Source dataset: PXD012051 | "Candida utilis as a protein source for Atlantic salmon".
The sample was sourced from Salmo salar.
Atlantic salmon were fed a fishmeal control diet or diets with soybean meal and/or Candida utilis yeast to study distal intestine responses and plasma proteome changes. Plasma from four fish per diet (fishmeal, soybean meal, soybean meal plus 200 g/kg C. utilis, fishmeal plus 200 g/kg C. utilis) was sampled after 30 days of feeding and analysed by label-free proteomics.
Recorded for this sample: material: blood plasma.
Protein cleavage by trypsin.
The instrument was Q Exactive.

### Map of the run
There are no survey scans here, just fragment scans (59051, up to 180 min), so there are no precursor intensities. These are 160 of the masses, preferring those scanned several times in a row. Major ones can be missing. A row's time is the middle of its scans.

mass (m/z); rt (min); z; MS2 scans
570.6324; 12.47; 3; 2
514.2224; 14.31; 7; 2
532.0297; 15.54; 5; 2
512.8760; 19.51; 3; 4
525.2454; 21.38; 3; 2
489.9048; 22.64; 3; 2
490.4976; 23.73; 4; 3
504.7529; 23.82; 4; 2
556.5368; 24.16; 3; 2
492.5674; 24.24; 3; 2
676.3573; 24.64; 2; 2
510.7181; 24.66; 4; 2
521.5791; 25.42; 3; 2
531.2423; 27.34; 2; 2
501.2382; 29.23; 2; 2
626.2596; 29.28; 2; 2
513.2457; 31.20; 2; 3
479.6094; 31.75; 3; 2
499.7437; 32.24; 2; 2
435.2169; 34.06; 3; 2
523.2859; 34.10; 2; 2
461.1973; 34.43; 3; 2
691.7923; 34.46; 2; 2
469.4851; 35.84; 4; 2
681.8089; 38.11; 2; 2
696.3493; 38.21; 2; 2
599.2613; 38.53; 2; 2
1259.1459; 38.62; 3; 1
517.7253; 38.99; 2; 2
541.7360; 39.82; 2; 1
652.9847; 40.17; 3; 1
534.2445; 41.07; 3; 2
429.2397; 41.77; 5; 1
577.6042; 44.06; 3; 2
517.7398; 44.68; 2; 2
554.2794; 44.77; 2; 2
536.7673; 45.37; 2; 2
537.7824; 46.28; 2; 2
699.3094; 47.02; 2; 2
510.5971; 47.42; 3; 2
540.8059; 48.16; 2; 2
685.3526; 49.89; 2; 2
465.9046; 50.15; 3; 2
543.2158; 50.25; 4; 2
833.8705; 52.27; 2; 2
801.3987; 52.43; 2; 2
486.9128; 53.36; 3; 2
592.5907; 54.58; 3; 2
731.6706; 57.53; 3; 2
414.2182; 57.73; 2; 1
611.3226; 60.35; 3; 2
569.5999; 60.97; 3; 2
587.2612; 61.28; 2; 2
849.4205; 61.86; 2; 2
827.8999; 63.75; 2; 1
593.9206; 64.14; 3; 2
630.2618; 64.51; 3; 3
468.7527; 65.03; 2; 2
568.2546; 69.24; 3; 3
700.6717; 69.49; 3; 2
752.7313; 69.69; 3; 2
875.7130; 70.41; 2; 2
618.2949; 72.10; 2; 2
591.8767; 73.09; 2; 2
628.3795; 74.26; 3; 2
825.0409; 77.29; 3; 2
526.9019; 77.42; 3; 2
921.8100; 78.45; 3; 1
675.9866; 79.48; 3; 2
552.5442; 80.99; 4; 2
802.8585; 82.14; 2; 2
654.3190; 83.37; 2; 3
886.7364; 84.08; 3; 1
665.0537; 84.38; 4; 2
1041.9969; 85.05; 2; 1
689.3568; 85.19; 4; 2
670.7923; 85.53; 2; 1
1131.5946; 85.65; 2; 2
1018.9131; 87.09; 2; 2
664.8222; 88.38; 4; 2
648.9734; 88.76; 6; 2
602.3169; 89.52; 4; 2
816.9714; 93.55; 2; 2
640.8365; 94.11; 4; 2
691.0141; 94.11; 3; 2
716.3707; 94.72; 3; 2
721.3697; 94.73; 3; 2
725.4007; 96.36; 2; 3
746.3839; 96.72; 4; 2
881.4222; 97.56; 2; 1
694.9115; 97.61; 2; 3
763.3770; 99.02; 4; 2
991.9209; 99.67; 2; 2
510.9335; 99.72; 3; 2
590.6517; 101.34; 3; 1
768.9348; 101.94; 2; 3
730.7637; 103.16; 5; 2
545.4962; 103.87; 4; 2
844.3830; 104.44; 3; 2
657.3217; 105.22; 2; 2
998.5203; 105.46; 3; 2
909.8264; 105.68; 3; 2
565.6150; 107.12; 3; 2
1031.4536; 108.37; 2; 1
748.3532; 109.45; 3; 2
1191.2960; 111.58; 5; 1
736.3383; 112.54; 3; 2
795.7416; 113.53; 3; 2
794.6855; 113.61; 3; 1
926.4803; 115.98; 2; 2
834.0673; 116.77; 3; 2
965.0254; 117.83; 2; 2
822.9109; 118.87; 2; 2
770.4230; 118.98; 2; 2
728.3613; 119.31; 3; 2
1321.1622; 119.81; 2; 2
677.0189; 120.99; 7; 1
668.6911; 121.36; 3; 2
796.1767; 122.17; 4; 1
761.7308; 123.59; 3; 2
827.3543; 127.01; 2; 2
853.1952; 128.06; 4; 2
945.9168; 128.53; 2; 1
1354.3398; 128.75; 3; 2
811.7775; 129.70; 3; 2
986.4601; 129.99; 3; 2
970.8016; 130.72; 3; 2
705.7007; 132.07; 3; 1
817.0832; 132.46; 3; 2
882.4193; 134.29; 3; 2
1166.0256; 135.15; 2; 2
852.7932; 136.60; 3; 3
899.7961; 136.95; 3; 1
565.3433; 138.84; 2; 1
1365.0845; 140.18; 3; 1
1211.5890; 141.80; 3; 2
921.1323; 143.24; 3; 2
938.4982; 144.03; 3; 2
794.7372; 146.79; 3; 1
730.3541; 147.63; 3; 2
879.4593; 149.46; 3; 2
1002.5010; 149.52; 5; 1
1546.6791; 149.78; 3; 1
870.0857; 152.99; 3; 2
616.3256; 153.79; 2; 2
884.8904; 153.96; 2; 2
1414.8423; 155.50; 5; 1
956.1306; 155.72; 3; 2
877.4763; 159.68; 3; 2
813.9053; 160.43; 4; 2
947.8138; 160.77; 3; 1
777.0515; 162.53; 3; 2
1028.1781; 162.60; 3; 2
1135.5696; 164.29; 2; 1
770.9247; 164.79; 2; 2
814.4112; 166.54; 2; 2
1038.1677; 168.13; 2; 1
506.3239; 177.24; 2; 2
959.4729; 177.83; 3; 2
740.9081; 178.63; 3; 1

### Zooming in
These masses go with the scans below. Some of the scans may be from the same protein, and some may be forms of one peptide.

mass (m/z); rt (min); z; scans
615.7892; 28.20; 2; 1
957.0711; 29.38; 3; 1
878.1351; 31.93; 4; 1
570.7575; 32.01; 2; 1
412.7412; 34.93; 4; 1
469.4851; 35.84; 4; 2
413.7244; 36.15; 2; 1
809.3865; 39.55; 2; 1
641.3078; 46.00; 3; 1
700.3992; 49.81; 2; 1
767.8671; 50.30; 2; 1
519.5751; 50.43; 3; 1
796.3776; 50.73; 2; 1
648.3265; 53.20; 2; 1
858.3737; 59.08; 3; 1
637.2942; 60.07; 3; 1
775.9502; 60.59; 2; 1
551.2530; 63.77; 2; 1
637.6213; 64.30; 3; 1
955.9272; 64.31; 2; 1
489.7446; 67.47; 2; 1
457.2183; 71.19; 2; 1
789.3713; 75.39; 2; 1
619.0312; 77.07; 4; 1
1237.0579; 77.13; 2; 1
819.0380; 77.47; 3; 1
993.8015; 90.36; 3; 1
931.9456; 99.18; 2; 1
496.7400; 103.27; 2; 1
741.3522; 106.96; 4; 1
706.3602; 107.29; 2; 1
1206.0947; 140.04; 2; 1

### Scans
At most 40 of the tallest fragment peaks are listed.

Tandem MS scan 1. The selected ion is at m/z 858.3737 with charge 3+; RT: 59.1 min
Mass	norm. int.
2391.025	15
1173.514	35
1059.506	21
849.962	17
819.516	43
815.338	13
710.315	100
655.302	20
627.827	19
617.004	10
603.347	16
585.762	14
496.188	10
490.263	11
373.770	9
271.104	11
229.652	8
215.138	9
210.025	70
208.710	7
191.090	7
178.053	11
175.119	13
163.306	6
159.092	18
Fragment assignments: none made
Top candidate: no peptide assigned

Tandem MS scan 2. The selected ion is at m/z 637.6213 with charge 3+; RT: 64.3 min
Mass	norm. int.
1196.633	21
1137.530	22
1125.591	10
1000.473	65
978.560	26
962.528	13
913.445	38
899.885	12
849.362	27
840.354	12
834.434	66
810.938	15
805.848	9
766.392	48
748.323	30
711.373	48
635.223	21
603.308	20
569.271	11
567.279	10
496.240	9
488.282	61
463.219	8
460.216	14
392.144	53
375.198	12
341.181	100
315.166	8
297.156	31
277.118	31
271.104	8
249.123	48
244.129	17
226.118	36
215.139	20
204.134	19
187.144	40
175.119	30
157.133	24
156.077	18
Fragment assignments: 175.12 [y1] | 187.14 [a2] | 215.14 [b2] | 375.20 [y3] | 463.22 [int YDLA] | 488.28 [y4] | 569.27 [y9^2+] | 603.31 [y5] | 748.32 [y13^2+] | 840.35 [y15-NH3^2+] | 913.45 [y7] | 1000.47 [y8] | 1137.53 [y9]
Top candidate: LTSNAGN[Deamidated]DHSFYDLAER (85%)
From: Fibrinogen alpha chain (LOC106578169, A0A1S3N9Y0)

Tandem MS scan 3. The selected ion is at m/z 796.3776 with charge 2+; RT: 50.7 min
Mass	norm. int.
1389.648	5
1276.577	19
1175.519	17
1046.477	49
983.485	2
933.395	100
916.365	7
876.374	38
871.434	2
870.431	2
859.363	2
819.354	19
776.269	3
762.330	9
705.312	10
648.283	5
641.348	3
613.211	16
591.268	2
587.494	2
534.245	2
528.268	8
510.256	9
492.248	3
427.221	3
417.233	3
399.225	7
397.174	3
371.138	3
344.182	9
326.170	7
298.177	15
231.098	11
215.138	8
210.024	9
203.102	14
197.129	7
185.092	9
Fragment assignments: 185.09 [b2-H2O] | 197.13 [int TI-H2O] | 203.10 [b2] | 215.14 [int TI] | 231.10 [int TE] | 298.18 [b3-H2O] | 326.17 [int ITE-H2O] | 344.18 [int ITE] | 399.23 [b4-H2O] | 417.23 [b4] | 528.27 [b5-H2O] | 534.25 [y5] | 591.27 [y6] | 641.35 [b6-H2O] | 648.28 [y7] | 705.31 [y8] | 762.33 [y9] | 819.35 [y10] | 876.37 [y11] | 916.37 [y12-NH3] | 933.40 [y12] | 983.49 [b12-H2O] | 1046.48 [y13] | 1175.52 [y14] | 1276.58 [y15] | 1389.65 [y16]
Top candidate: TTITELGGGGGGGGGGM[Carbamidomethyl]R (70%)
From: Fibrinogen alpha chain (LOC106578169, A0A1S3N9Y0), if the peptide is right

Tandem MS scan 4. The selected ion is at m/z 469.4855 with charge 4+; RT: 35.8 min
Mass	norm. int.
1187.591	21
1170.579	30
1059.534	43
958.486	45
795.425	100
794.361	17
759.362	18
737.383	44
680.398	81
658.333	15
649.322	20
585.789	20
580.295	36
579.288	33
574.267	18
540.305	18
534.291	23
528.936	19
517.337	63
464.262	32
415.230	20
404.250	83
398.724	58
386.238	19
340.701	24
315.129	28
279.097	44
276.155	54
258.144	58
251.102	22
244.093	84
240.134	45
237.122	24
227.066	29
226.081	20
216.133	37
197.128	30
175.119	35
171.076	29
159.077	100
Fragment assignments: 159.08 [b2] | 216.13 [int SK] | 244.09 [int DQ] | 251.10 [int YD-CO] | 258.14 [y2-H2O] | 276.16 [y2] | 279.10 [int YD] | 315.13 [int ADQ] | 340.70 [y5^2+] | 386.24 [y3-H2O] | 404.25 [y3] | 415.23 [int QASK] | 517.34 [y4] | 534.29 [int YLKE] | 585.79 [y9-NH3^2+] | 680.40 [y5] | 737.38 [y12^2+] | 795.43 [y6] | 958.49 [y7] | 1059.53 [y8] | 1187.59 [y9]
Top candidate: SADQASKQTYDYLKEK (99%)
From: Fibrinogen alpha chain (LOC106578169, A0A1S3N9Y0)

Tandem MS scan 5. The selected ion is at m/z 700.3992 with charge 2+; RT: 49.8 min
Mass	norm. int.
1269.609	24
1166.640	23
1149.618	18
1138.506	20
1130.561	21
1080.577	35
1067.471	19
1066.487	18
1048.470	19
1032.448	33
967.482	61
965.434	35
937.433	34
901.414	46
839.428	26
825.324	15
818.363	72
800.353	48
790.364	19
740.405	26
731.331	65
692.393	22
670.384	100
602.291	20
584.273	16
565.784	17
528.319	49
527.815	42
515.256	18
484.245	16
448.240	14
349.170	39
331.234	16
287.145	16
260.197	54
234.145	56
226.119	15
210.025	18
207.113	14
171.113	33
Fragment assignments: none made
Top candidate: unidentified

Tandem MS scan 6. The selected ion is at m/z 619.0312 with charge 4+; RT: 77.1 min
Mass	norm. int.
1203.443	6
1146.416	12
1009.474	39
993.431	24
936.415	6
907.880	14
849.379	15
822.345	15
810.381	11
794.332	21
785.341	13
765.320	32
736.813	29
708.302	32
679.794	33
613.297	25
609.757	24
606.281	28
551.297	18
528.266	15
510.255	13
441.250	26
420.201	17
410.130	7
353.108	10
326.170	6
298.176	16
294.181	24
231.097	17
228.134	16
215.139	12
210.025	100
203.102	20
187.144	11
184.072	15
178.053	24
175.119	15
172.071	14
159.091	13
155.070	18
Fragment assignments: 172.07 [int GGG] | 203.10 [b2] | 228.13 [int LGG] | 294.18 [y2] | 298.18 [b3-H2O] | 441.25 [y3] | 528.27 [b5-H2O] | 613.30 [y5] | 679.79 [y13^2+] | 708.30 [y14^2+] | 736.81 [y15^2+] | 765.32 [y16^2+] | 785.34 [y7] | 822.35 [y18^2+] | 907.88 [y21^2+]
Top candidate: TTITELGGGGGGGGGGMRGDGDGDFFK (90%)
From: Fibrinogen alpha chain (LOC106578169, A0A1S3N9Y0)

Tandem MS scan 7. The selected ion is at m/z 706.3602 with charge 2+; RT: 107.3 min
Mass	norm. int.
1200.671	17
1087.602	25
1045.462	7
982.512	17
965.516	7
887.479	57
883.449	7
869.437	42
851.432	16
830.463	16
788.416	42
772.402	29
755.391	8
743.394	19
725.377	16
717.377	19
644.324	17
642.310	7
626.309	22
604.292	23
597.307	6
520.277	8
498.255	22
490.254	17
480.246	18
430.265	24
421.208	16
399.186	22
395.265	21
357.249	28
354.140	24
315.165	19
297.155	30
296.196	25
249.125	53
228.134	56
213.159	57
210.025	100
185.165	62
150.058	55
Fragment assignments: 150.06 [y1] | 228.13 [b2] | 249.13 [y2] | 297.16 [b3-H2O] | 315.17 [b3] | 421.21 [int GSLY] | 626.31 [b6-H2O] | 644.32 [b6] | 725.38 [b7-H2O] | 743.39 [b7] | 851.43 [y8-H2O] | 869.44 [y8] | 982.51 [b10-H2O]
Top candidate: VQSVETVGSLYVM (99%)
From: Fibrinogen alpha chain (LOC106578169, A0A1S3N9Y0)

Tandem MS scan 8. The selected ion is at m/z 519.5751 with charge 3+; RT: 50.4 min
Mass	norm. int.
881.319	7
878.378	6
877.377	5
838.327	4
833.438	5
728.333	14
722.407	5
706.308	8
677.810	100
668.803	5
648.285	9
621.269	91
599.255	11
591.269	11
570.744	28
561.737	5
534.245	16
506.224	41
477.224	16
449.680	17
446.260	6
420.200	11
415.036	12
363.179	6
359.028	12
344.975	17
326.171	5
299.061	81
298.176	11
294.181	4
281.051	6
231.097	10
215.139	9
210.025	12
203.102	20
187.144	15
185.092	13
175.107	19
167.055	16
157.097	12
Fragment assignments: none made
Top candidate: no peptide assigned

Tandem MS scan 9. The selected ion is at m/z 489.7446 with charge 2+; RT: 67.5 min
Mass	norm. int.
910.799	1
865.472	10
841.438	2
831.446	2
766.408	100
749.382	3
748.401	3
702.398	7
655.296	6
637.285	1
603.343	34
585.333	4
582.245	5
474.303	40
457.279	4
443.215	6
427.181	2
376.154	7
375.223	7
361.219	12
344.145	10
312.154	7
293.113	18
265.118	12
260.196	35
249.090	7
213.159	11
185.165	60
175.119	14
Fragment assignments: 249.09 [a2] | 260.20 [y2] | 312.15 [b3-CH4SO] | 344.15 [int EVD] | 375.22 [y3] | 376.15 [b3] | 427.18 [b4-CH4SO] | 443.22 [int VDID] | 655.30 [b6-CH4SO] | 702.40 [y6] | 831.45 [y7]
Top candidate: M[Oxidation]EVDIDIK (99%)
From: Fibrinogen alpha chain (LOC106578169, A0A1S3N9Y0)
Probable second peptide in the scan: LVYEISVR [z=2] - 175.12 [y1] | 213.16 [b2] | 361.22 [y3] | 474.30 [y4] | 603.34 [y5] | 766.41 [y6] | 865.47 [y7]

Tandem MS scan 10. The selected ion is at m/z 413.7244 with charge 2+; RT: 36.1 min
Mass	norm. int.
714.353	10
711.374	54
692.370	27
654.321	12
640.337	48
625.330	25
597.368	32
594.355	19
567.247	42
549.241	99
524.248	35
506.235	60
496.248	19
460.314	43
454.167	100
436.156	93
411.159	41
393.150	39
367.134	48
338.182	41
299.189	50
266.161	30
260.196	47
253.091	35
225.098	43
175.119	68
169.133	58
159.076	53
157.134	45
Fragment assignments: 225.10 [int HS] | 253.09 [int DH] | 260.20 [y2] | 299.19 [y5^2+] | 338.18 [int HSL] | 367.13 [b3] | 436.16 [b4-H2O] | 454.17 [b4] | 460.31 [y4] | 549.24 [b5-H2O] | 567.25 [b5] | 597.37 [y5]
Top candidate: [Carbamyl]-ADHSLLK (90%)
From: Fibrinogen alpha chain (LOC106578169, A0A1S3N9Y0)

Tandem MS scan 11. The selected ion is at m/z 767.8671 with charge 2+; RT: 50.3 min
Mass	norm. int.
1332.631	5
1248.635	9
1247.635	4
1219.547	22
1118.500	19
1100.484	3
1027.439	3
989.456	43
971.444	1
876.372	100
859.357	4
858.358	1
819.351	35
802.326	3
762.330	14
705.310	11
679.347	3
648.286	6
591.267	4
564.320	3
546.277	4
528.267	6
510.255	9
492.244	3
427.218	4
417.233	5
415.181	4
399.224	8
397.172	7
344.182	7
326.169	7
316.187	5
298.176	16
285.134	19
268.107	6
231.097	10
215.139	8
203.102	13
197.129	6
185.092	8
Fragment assignments: 185.09 [b2-H2O] | 197.13 [int TI-H2O] | 203.10 [b2] | 215.14 [int TI] | 231.10 [int TE] | 298.18 [b3-H2O] | 316.19 [b3] | 326.17 [int ITE-H2O] | 344.18 [int ITE] | 399.22 [b4-H2O] | 417.23 [b4] | 528.27 [b5-H2O] | 546.28 [b5] | 591.27 [y7] | 648.29 [y8] | 705.31 [y9] | 762.33 [y10] | 802.33 [y11-NH3] | 819.35 [y11] | 876.37 [y12] | 989.46 [y13] | 1100.48 [y14-H2O] | 1118.50 [y14] | 1219.55 [y15] | 1332.63 [y16]
Top candidate: TTITELGGGGGGGGGGMR (99%)
From: Fibrinogen alpha chain (LOC106578169, A0A1S3N9Y0)

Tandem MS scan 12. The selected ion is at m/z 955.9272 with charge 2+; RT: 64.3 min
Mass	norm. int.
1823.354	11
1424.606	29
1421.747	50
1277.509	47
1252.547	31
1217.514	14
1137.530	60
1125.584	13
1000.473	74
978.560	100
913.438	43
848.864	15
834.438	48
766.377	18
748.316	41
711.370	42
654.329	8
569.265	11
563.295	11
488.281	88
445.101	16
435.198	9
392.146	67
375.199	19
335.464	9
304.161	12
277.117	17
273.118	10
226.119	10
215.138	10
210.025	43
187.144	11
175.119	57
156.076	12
The same neutral mass as scan 2, at another charge and at about the same time. Recurring here: scan 2's y1, y3, y4, y7, y8, y9, y9^2+ and y13^2+.
Fragment assignments: 175.12 [y1] | 187.14 [a2] | 215.14 [b2] | 273.12 [int SNA] | 304.16 [y2] | 375.20 [y3] | 488.28 [y4] | 569.27 [y9^2+] | 748.32 [y13^2+] | 766.38 [y6] | 848.86 [y15^2+] | 913.44 [y7] | 1000.47 [y8] | 1137.53 [y9] | 1252.55 [y10] | 1424.61 [y12]
Top candidate: LTSNAGN[Deamidated]DHSFYDLAER (98%)
From: Fibrinogen alpha chain (LOC106578169, A0A1S3N9Y0)

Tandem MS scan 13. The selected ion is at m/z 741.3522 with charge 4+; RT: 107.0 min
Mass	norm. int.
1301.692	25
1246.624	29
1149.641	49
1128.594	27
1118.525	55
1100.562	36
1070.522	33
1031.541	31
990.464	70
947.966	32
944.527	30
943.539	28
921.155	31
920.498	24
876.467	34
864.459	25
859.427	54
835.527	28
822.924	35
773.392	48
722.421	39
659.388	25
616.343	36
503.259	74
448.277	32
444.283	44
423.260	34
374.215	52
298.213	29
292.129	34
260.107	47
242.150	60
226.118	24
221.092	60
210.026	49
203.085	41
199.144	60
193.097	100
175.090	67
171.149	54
Fragment assignments: 193.10 [a2] | 221.09 [b2] | 242.15 [int QL] | 260.11 [int QM] | 292.13 [b3] | 374.22 [y3] | 503.26 [y4] | 616.34 [y5] | 773.39 [y13^2+] | 822.92 [y14^2+] | 859.43 [y7] | 947.97 [y16^2+] | 990.46 [y8] | 1118.53 [y9] | 1246.62 [y10]
Top candidate: GYAEFSVDQASYVALDKQMDQLEAQR (90%)
From: Fibrinogen alpha chain (LOC106578169, A0A1S3N9Y0)
Probable second peptide in the scan: VVIQLFGYTQEANVHVYLK [z=3] - 199.14 [b2] | 423.26 [y3] | 659.39 [y5] | 943.54 [y8] | 1301.69 [y11]

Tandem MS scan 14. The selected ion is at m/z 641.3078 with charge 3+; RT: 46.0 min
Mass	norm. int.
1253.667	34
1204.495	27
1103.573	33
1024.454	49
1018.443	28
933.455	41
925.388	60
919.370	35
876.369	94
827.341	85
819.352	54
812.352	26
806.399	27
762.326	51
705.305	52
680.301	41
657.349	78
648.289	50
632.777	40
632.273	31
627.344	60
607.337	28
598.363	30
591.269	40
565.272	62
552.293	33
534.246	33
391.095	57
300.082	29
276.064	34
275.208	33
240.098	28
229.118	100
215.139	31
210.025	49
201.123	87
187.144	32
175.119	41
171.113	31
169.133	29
Against scan 11, this peptide measures about 387.18 Da heavier. Recurring here: that scan's y7, y8, y9, y10, y11 and y12. Shifted by that mass: that scan's b5 to 933.46 (b9 here).
Fragment assignments: 175.12 [y1] | 534.25 [y6] | 552.29 [b11^2+] | 591.27 [y7] | 648.29 [y8] | 705.31 [y9] | 762.33 [y10] | 819.35 [y11] | 876.37 [y12] | 933.46 [b9] | 1103.57 [b11]
Top candidate: DGSKTTITELGGGGGGGGGGMR (90%)
From: Fibrinogen alpha chain (LOC106578169, A0A1S3N9Y0)

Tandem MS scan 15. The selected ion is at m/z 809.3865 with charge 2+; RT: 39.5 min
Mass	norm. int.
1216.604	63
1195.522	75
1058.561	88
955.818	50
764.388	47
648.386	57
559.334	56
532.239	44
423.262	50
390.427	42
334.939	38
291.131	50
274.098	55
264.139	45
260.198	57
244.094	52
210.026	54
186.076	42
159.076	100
Fragment assignments: 159.08 [b2] | 244.09 [int DQ] | 260.20 [y2] | 274.10 [b3] | 423.26 [y3] | 532.24 [b10-NH3^2+] | 1058.56 [y8] | 1195.52 [b11] | 1216.60 [y10]
Top candidate: SADQASKQTYDYLK (90%)
From: Fibrinogen alpha chain (LOC106578169, A0A1S3N9Y0)

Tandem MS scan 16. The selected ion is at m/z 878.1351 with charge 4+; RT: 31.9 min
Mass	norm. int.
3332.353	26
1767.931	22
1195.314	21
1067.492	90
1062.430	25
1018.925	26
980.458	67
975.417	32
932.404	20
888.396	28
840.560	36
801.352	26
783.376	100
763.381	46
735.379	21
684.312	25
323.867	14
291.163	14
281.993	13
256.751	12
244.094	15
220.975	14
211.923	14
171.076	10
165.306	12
Fragment assignments: 291.16 [y3] | 684.31 [int PGTHYQ] | 783.38 [b7] | 801.35 [y16^2+] | 975.42 [y20^2+] | 980.46 [y10] | 1018.93 [y21^2+] | 1067.49 [y11]
Top candidate: VPGTHYQPSTSGSSSSSSSSSSSSWSTGSGSK[Carbamidomethyl]DGSK (35%)
From: Fibrinogen alpha chain (LOC106578169, A0A1S3N9Y0), if the peptide is right

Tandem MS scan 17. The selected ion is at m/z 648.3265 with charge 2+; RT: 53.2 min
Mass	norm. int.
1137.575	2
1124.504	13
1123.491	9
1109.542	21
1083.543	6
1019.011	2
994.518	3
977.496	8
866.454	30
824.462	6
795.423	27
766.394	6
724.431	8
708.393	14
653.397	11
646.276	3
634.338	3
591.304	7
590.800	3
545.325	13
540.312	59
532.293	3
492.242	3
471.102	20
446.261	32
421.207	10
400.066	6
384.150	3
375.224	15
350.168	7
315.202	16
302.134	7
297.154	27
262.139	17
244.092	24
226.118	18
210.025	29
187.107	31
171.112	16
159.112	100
Fragment assignments: 159.11 [a2] | 171.11 [int VA] | 187.11 [b2] | 244.09 [int DQ] | 262.14 [y2] | 302.13 [b3] | 350.17 [int SYV] | 375.22 [y3] | 421.21 [int ASYV] | 446.26 [y4] | 545.33 [y5] | 708.39 [y6] | 795.42 [y7] | 866.45 [y8] | 977.50 [y9-NH3] | 994.52 [y9] | 1109.54 [y10]
Top candidate: SVDQASYVALDK (99%)
From: Fibrinogen alpha chain (LOC106578169, A0A1S3N9Y0)

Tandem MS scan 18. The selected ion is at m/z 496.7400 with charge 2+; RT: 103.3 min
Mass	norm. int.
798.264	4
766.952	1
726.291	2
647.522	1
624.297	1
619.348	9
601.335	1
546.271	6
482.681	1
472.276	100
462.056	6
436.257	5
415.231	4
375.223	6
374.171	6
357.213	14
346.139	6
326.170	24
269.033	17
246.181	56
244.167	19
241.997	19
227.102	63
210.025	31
Fragment assignments: 227.10 [int PE] | 246.18 [y2] | 326.17 [int PEV] | 346.14 [a3] | 357.21 [y3-H2O] | 374.17 [int FPE] | 375.22 [y3] | 472.28 [y4] | 601.34 [y5-H2O] | 619.35 [y5]
Top candidate: [Gln->pyro-Glu]-QDFFPEVK (99%)
From: Fibrinogen alpha chain (LOC106578169, A0A1S3N9Y0)

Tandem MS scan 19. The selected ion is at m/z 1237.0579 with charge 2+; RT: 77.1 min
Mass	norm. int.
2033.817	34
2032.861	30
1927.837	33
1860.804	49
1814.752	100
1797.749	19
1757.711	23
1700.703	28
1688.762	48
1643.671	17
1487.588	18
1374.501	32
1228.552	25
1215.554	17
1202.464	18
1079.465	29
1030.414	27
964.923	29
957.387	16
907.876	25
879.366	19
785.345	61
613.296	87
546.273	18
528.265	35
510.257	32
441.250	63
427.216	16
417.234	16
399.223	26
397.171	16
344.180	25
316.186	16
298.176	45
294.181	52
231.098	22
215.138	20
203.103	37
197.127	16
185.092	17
Same neutral mass as scan 6, in a different charge state and at about the same time. Recurring here: that scan's b2, y2, y3, y5, y7 and y21^2+.
Fragment assignments: 185.09 [b2-H2O] | 197.13 [int TI-H2O] | 203.10 [b2] | 215.14 [int TI] | 231.10 [int TE] | 294.18 [y2] | 298.18 [b3-H2O] | 316.19 [b3] | 344.18 [int ITE] | 399.22 [b4-H2O] | 417.23 [b4] | 441.25 [y3] | 528.27 [b5-H2O] | 546.27 [b5] | 613.30 [y5] | 785.35 [y7] | 879.37 [y20^2+] | 907.88 [y21^2+] | 957.39 [y9] | 1079.47 [y24^2+] | 1228.55 [p-NH3^2+] | 1643.67 [y18] | 1688.76 [b20] | 1700.70 [y19] | 1757.71 [y20] | 1814.75 [y21] | 1860.80 [b22] | 1927.84 [y22] | 2032.86 [b24]
Top candidate: TTITELGGGGGGGGGGMRGDGDGDFFK (99%)
From: Fibrinogen alpha chain (LOC106578169, A0A1S3N9Y0)

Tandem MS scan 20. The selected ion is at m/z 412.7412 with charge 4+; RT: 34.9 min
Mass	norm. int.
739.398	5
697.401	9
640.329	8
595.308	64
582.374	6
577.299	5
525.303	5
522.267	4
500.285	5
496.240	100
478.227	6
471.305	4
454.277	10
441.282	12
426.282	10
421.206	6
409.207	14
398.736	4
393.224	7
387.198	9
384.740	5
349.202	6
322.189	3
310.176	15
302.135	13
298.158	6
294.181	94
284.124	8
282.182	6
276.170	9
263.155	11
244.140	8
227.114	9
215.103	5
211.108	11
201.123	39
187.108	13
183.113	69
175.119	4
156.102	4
Fragment assignments: 227.11 [b2-NH3] | 244.14 [b2] | 263.16 [y4^2+] | 310.18 [y2] | 349.20 [b6^2+] | 398.74 [b7^2+] | 426.28 [a4] | 454.28 [b4] | 525.30 [y4] | 582.37 [b5] | 640.33 [y5] | 697.40 [b6] | 739.40 [y6]
Top candidate: SRPLKDVLVDSKYK (99%)
From: Fibrinogen alpha chain (LOC106578169, A0A1S3N9Y0)

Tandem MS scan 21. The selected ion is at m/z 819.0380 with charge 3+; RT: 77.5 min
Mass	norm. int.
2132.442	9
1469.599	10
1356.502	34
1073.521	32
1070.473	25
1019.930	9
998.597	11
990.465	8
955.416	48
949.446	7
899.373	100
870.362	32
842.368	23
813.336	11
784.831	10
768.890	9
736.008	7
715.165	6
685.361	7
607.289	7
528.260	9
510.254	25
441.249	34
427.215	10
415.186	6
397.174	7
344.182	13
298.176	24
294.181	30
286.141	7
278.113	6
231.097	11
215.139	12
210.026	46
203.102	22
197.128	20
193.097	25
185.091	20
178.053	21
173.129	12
Fragment assignments: 185.09 [b2-H2O] | 203.10 [b2] | 294.18 [y2] | 298.18 [b3-H2O] | 344.18 [int ITE] | 441.25 [y3] | 784.83 [y17^2+] | 813.34 [y18^2+] | 870.36 [y20^2+] | 955.42 [y22^2+] | 1019.93 [y23^2+]
Top candidate: TTITELGGGGGGGGGGMRGD[Dehydrated]GDGDFFK (10%); else TTITELGGGGGGGGGGMRGDGD[Dehydrated]GDFFK (10%); else TTITELGGGGGGGGGGMRGDGDGD[Dehydrated]FFK (10%)
From: Fibrinogen alpha chain (LOC106578169, A0A1S3N9Y0), if the peptide is right

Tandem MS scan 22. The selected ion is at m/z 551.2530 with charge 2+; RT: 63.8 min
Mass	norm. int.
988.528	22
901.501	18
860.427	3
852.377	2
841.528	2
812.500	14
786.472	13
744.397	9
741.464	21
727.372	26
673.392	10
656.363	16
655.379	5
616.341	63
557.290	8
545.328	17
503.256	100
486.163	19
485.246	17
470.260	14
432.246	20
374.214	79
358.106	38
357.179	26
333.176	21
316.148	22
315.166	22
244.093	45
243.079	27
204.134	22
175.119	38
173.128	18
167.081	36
Against scan 13, this peptide measures about 1860.89 Da lighter. The peaks in common include scan 13's y3, y4 and y5.
Fragment assignments: 175.12 [y1] | 243.08 [b2] | 244.09 [int DQ] | 358.11 [b3] | 374.21 [y3] | 485.25 [y4-H2O] | 486.16 [b4] | 503.26 [y4] | 616.34 [y5] | 727.37 [y6-NH3] | 744.40 [y6]
Top candidate: [Gln->pyro-Glu]-QMDQLEAQR (99%)
From: Fibrinogen alpha chain (LOC106578169, A0A1S3N9Y0)

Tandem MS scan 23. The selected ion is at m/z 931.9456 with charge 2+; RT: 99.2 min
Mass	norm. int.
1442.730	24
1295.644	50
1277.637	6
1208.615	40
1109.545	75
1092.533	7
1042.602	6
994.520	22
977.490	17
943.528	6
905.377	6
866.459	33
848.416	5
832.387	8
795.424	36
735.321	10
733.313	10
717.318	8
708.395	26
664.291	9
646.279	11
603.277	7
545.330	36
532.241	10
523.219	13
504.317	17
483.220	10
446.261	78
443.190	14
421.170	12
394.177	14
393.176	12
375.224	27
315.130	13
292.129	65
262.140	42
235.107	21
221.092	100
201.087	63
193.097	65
Against scan 17, the neutral mass is about 567.24 Da heavier. The peaks in common include scan 17's y3, y4, y5, y6, y7, y8, y9 and y10.
Fragment assignments: 193.10 [a2] | 201.09 [int AE] | 221.09 [b2] | 235.11 [int YA] | 262.14 [y2] | 292.13 [b3] | 315.13 [int DQA] | 375.22 [y3] | 393.18 [a4] | 421.17 [b4] | 446.26 [y4] | 545.33 [y5] | 708.40 [y6] | 795.42 [y7] | 866.46 [y8] | 977.49 [y9-NH3] | 994.52 [y9] | 1109.55 [y10] | 1208.62 [y11] | 1277.64 [y12-H2O] | 1295.64 [y12]
Top candidate: GYAEFSVDQASYVALDK (99%)
From: Fibrinogen alpha chain (LOC106578169, A0A1S3N9Y0)

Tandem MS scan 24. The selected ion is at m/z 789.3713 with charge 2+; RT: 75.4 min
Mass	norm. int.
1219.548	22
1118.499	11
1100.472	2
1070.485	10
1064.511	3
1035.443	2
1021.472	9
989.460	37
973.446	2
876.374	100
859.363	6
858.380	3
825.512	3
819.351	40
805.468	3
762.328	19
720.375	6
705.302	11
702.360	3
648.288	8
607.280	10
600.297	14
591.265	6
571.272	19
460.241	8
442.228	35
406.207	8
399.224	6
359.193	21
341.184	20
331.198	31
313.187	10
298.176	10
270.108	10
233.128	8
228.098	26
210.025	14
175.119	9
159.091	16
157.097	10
Relative to scan 11, this peptide measures about 43.01 Da heavier. Shared peaks include scan 11's y8, y9, y10, y11, y12, y13, y14 and y15. Moved by the same mass: that scan's b3 to 359.19, b4 to 460.24.
Fragment assignments: 175.12 [y1] | 228.10 [b2-H2O] | 331.20 [a3] | 341.18 [b3-H2O] | 359.19 [b3] | 442.23 [b4-H2O] | 460.24 [b4] | 571.27 [b5-H2O] | 591.27 [y7] | 648.29 [y8] | 702.36 [b6] | 705.30 [y9] | 762.33 [y10] | 819.35 [y11] | 876.37 [y12] | 989.46 [y13] | 1118.50 [y14] | 1219.55 [y15]
Top candidate: [Carbamyl]-TTITELGGGGGGGGGGMR (85%)
From: Fibrinogen alpha chain (LOC106578169, A0A1S3N9Y0)

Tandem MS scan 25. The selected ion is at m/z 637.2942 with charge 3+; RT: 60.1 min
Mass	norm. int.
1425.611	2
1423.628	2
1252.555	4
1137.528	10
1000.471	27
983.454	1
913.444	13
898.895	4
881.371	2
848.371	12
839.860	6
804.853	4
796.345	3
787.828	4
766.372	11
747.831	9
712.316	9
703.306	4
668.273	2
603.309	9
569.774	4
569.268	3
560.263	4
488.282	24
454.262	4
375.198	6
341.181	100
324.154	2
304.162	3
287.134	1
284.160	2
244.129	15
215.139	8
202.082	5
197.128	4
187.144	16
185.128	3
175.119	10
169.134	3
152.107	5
Against scan 12, this peptide measures about 0.98 Da lighter. The peaks in common include scan 12's y3, y4, y6, y7, y8, y9, y9^2+ and y10. Shifted by that mass, divided by the ion's charge: that scan's y12 to 1423.63, y13^2+ to 747.83, y15^2+ to 848.37.
Fragment assignments: 175.12 [y1] | 185.13 [int LA] | 187.14 [a2] | 197.13 [b2-H2O] | 202.08 [int SN] | 215.14 [b2] | 284.16 [b3-H2O] | 287.13 [y2-NH3] | 304.16 [y2] | 375.20 [y3] | 488.28 [y4] | 560.26 [y9-H2O^2+] | 569.27 [y9^2+] | 569.77 [y9^2+ 13C] | 603.31 [y5] | 703.31 [y12-H2O^2+] | 712.32 [y12^2+] | 747.83 [y13^2+] | 766.37 [y6] | 796.35 [y14-NH3^2+] | 804.85 [y14^2+] | 839.86 [y15-NH3^2+] | 848.37 [y15^2+] | 898.90 [y16^2+] | 913.44 [y7] | 983.45 [y8-NH3] | 1000.47 [y8] | 1137.53 [y9] | 1252.56 [y10] | 1423.63 [y12]
Top candidate: LTSNAGNDHSFYDLAER (99%)
From: Fibrinogen alpha chain (LOC106578169, A0A1S3N9Y0)

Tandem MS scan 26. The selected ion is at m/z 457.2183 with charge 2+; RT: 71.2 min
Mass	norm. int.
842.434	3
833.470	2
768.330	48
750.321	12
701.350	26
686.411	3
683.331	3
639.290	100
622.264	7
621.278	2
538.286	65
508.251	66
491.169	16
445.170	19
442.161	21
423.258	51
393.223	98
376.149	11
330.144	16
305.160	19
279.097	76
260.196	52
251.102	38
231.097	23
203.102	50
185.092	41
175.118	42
Fragment assignments: 185.09 [a2] | 260.20 [y2] | 376.15 [b3] | 423.26 [y3] | 442.16 [int YDY] | 491.17 [b4] | 538.29 [y4] | 683.33 [y5-H2O] | 701.35 [y5]
Top candidate: [Gln->pyro-Glu]-QTYDYLK (99%)
From: Fibrinogen alpha chain (LOC106578169, A0A1S3N9Y0)

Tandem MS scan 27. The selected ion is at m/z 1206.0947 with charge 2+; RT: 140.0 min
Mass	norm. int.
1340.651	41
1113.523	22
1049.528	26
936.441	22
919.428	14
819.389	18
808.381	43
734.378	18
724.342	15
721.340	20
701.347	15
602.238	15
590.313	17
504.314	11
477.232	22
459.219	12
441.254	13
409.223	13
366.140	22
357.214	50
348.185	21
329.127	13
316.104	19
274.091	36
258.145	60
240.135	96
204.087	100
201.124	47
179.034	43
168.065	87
Fragment assignments: none made
Top candidate: unidentified

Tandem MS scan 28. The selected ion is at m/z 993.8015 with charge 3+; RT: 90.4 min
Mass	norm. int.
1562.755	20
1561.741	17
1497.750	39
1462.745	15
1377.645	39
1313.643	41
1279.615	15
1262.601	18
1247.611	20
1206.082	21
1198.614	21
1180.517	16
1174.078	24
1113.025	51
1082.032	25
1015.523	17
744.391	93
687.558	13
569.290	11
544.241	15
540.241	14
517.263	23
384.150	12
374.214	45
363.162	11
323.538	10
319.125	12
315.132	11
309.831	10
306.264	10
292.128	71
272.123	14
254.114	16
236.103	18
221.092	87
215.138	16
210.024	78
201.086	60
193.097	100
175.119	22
Fragment assignments: 175.12 [y1] | 193.10 [a2] | 201.09 [int AE] | 221.09 [b2] | 292.13 [b3] | 315.13 [int DQA] | 374.21 [y3] | 744.39 [y6] | 1113.03 [y19^2+] | 1174.08 [y21-CH4SO^2+] | 1198.61 [y10-CH4SO] | 1206.08 [y21^2+] | 1247.61 [y22-CH4SO^2+] | 1262.60 [y10] | 1279.62 [y22^2+] | 1313.64 [y11-CH4SO] | 1377.65 [y11] | 1561.74 [y13] | 1562.76 [y13 13C]
Top candidate: GYAEFSVDQASYVALDKQM[Oxidation]DQLEAQR at M+1 (90%)
From: Fibrinogen alpha chain (LOC106578169, A0A1S3N9Y0)

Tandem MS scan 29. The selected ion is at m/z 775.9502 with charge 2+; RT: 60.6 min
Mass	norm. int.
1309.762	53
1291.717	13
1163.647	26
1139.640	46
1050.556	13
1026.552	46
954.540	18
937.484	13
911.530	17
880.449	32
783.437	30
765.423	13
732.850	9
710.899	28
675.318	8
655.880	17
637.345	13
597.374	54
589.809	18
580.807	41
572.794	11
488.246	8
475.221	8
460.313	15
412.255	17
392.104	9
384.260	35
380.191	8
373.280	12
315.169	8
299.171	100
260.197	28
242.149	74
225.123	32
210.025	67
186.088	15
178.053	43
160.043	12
Relative to scan 10, this peptide measures about 724.45 Da heavier. Recurring here: that scan's y2, y4 and y5. Shifted by that mass: scan 10's b5 to 1291.72 (b12 here).
Fragment assignments: 186.09 [int QG] | 225.12 [b2-NH3] | 242.15 [b2] | 260.20 [y2] | 299.17 [b3] | 315.17 [int DKA] | 373.28 [y3] | 384.26 [a4] | 412.26 [b4] | 460.31 [y4] | 580.81 [b11-H2O^2+] | 589.81 [b11^2+] | 597.37 [y5] | 637.35 [b12-H2O^2+] | 710.90 [y13-NH3^2+] | 765.42 [y7-H2O] | 783.44 [y7] | 911.53 [y8] | 937.48 [b9-NH3] | 954.54 [b9] | 1026.55 [y9] | 1139.64 [y10] | 1291.72 [b12] | 1309.76 [y12]
Top candidate: IQGLLDKADHSLLK (99%)
From: Fibrinogen alpha chain (LOC106578169, A0A1S3N9Y0)

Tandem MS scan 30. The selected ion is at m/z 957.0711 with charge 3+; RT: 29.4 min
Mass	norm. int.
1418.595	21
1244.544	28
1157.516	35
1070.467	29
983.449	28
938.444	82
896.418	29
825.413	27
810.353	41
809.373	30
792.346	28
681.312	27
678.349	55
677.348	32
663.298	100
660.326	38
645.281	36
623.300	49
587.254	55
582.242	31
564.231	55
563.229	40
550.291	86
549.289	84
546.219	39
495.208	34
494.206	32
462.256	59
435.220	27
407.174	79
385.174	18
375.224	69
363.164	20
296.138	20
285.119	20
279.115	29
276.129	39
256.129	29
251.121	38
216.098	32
Fragment assignments: 296.14 [b3] | 435.22 [y5] | 587.25 [b5] | 623.30 [y7] | 792.35 [y8-NH3] | 809.37 [y8] | 896.42 [y9] | 983.45 [y10] | 1070.47 [y11] | 1157.52 [y12] | 1244.54 [y13] | 1418.60 [y15]
Top candidate: GTHYQPSTSGSSSSSSSSSSSSWSTGSGSK (90%)
From: Fibrinogen alpha chain (LOC106578169, A0A1S3N9Y0)

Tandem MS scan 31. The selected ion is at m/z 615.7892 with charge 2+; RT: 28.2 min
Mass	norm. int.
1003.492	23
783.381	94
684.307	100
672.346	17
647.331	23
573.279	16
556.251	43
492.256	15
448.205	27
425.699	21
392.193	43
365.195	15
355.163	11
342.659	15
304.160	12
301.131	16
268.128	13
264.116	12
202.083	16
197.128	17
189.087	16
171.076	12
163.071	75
Fragment assignments: 163.07 [y2] | 171.08 [int ST-H2O] | 189.09 [int ST] | 197.13 [b2] | 264.12 [y3] | 301.13 [int HY] | 392.19 [b7^2+] | 448.21 [y5] | 492.26 [b5] | 556.25 [int PGTHY] | 684.31 [int PGTHYQ] | 783.38 [b7]
Top candidate: VPGTHYQPSTSG (80%)
From: Fibrinogen alpha chain (LOC106578169, A0A1S3N9Y0), if the peptide is right

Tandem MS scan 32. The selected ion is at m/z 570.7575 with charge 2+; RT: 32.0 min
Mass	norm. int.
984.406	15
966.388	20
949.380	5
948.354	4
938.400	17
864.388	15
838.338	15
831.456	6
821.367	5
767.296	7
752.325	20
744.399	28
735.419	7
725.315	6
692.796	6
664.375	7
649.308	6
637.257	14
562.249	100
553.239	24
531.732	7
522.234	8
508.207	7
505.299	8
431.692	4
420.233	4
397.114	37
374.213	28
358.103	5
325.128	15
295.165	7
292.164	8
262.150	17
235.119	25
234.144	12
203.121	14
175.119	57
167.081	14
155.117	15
Relative to scan 22, this peptide measures about 39.01 Da heavier. Recurring here: scan 22's y1, y3 and y6. Shifted by that mass: scan 22's b3 to 397.11.
Fragment assignments: 175.12 [y1] | 374.21 [y3] | 397.11 [b3] | 562.25 [p-NH3^2+] | 744.40 [y6] | 767.30 [b6] | 838.34 [b7] | 864.39 [y7-NH3] | 938.40 [a8] | 949.38 [b8-NH3] | 966.39 [b8]
Top candidate: QMDQLEAQR plus a sodium ion in place of a proton (+21.982 Da), site not determined (85%)
From: Fibrinogen alpha chain (LOC106578169, A0A1S3N9Y0)

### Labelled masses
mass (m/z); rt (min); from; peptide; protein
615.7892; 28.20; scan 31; VPGTHYQPSTSG (uncertain); Fibrinogen alpha chain (A0A1S3N9Y0), if the peptide is right
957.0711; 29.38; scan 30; GTHYQPSTSGSSSSSSSSSSSSWSTGSGSK; Fibrinogen alpha chain (A0A1S3N9Y0)
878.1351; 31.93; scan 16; VPGTHYQPSTSGSSSSSSSSSSSSWSTGSGSK[Carbamidomethyl]DGSK (only a guess); Fibrinogen alpha chain (A0A1S3N9Y0), if the peptide is right
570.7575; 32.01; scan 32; QMDQLEAQR with a sodium ion in place of a proton (+21.982 Da); the site is not settled; Fibrinogen alpha chain (A0A1S3N9Y0)
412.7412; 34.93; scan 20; SRPLKDVLVDSKYK; Fibrinogen alpha chain (A0A1S3N9Y0)
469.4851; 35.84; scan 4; SADQASKQTYDYLKEK; Fibrinogen alpha chain (A0A1S3N9Y0)
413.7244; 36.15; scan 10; [Carbamyl]-ADHSLLK; Fibrinogen alpha chain (A0A1S3N9Y0)
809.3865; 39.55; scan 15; SADQASKQTYDYLK; Fibrinogen alpha chain (A0A1S3N9Y0)
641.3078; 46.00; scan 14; DGSKTTITELGGGGGGGGGGMR; Fibrinogen alpha chain (A0A1S3N9Y0)
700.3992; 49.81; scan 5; no label; -
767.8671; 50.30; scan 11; TTITELGGGGGGGGGGMR; Fibrinogen alpha chain (A0A1S3N9Y0)
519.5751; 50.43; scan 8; no label; -
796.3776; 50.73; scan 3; TTITELGGGGGGGGGGM[Carbamidomethyl]R (uncertain); Fibrinogen alpha chain (A0A1S3N9Y0), if the peptide is right
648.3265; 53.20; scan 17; SVDQASYVALDK; Fibrinogen alpha chain (A0A1S3N9Y0)
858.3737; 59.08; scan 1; no label; -
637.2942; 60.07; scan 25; LTSNAGNDHSFYDLAER; Fibrinogen alpha chain (A0A1S3N9Y0)
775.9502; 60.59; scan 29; IQGLLDKADHSLLK; Fibrinogen alpha chain (A0A1S3N9Y0)
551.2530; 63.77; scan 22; [Gln->pyro-Glu]-QMDQLEAQR; Fibrinogen alpha chain (A0A1S3N9Y0)
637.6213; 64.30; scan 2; LTSNAGN[Deamidated]DHSFYDLAER; Fibrinogen alpha chain (A0A1S3N9Y0)
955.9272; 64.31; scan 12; LTSNAGN[Deamidated]DHSFYDLAER; Fibrinogen alpha chain (A0A1S3N9Y0)
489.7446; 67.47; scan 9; M[Oxidation]EVDIDIK; Fibrinogen alpha chain (A0A1S3N9Y0)
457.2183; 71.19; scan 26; [Gln->pyro-Glu]-QTYDYLK; Fibrinogen alpha chain (A0A1S3N9Y0)
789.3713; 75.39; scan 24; [Carbamyl]-TTITELGGGGGGGGGGMR; Fibrinogen alpha chain (A0A1S3N9Y0)
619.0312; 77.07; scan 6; TTITELGGGGGGGGGGMRGDGDGDFFK; Fibrinogen alpha chain (A0A1S3N9Y0)
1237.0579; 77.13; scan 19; TTITELGGGGGGGGGGMRGDGDGDFFK; Fibrinogen alpha chain (A0A1S3N9Y0)
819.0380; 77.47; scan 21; TTITELGGGGGGGGGGMRGD[Dehydrated]GDGDFFK (only a guess); Fibrinogen alpha chain (A0A1S3N9Y0), if the peptide is right
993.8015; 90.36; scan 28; GYAEFSVDQASYVALDKQM[Oxidation]DQLEAQR at M+1; Fibrinogen alpha chain (A0A1S3N9Y0)
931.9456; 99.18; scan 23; GYAEFSVDQASYVALDK; Fibrinogen alpha chain (A0A1S3N9Y0)
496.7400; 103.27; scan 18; [Gln->pyro-Glu]-QDFFPEVK; Fibrinogen alpha chain (A0A1S3N9Y0)
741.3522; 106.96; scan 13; GYAEFSVDQASYVALDKQMDQLEAQR; Fibrinogen alpha chain (A0A1S3N9Y0)
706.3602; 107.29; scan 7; VQSVETVGSLYVM; Fibrinogen alpha chain (A0A1S3N9Y0)
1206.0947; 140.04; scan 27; no label; -

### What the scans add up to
- Scans 2, 4, 6, 7, 9, 10, 11, 12, 13, 14, 15, 17, 18, 19, 20, 22, 23, 24, 25, 26, 28, 29, 30 and 32: 18 peptides of Fibrinogen alpha chain (LOC106578169, A0A1S3N9Y0). These scans cover residues 67-80, 98-130, 166-173, 183-221, 223-236, 245-252 and 276-336 of its 503 residues. Scans 3, 16, 21 and 31 may belong here too.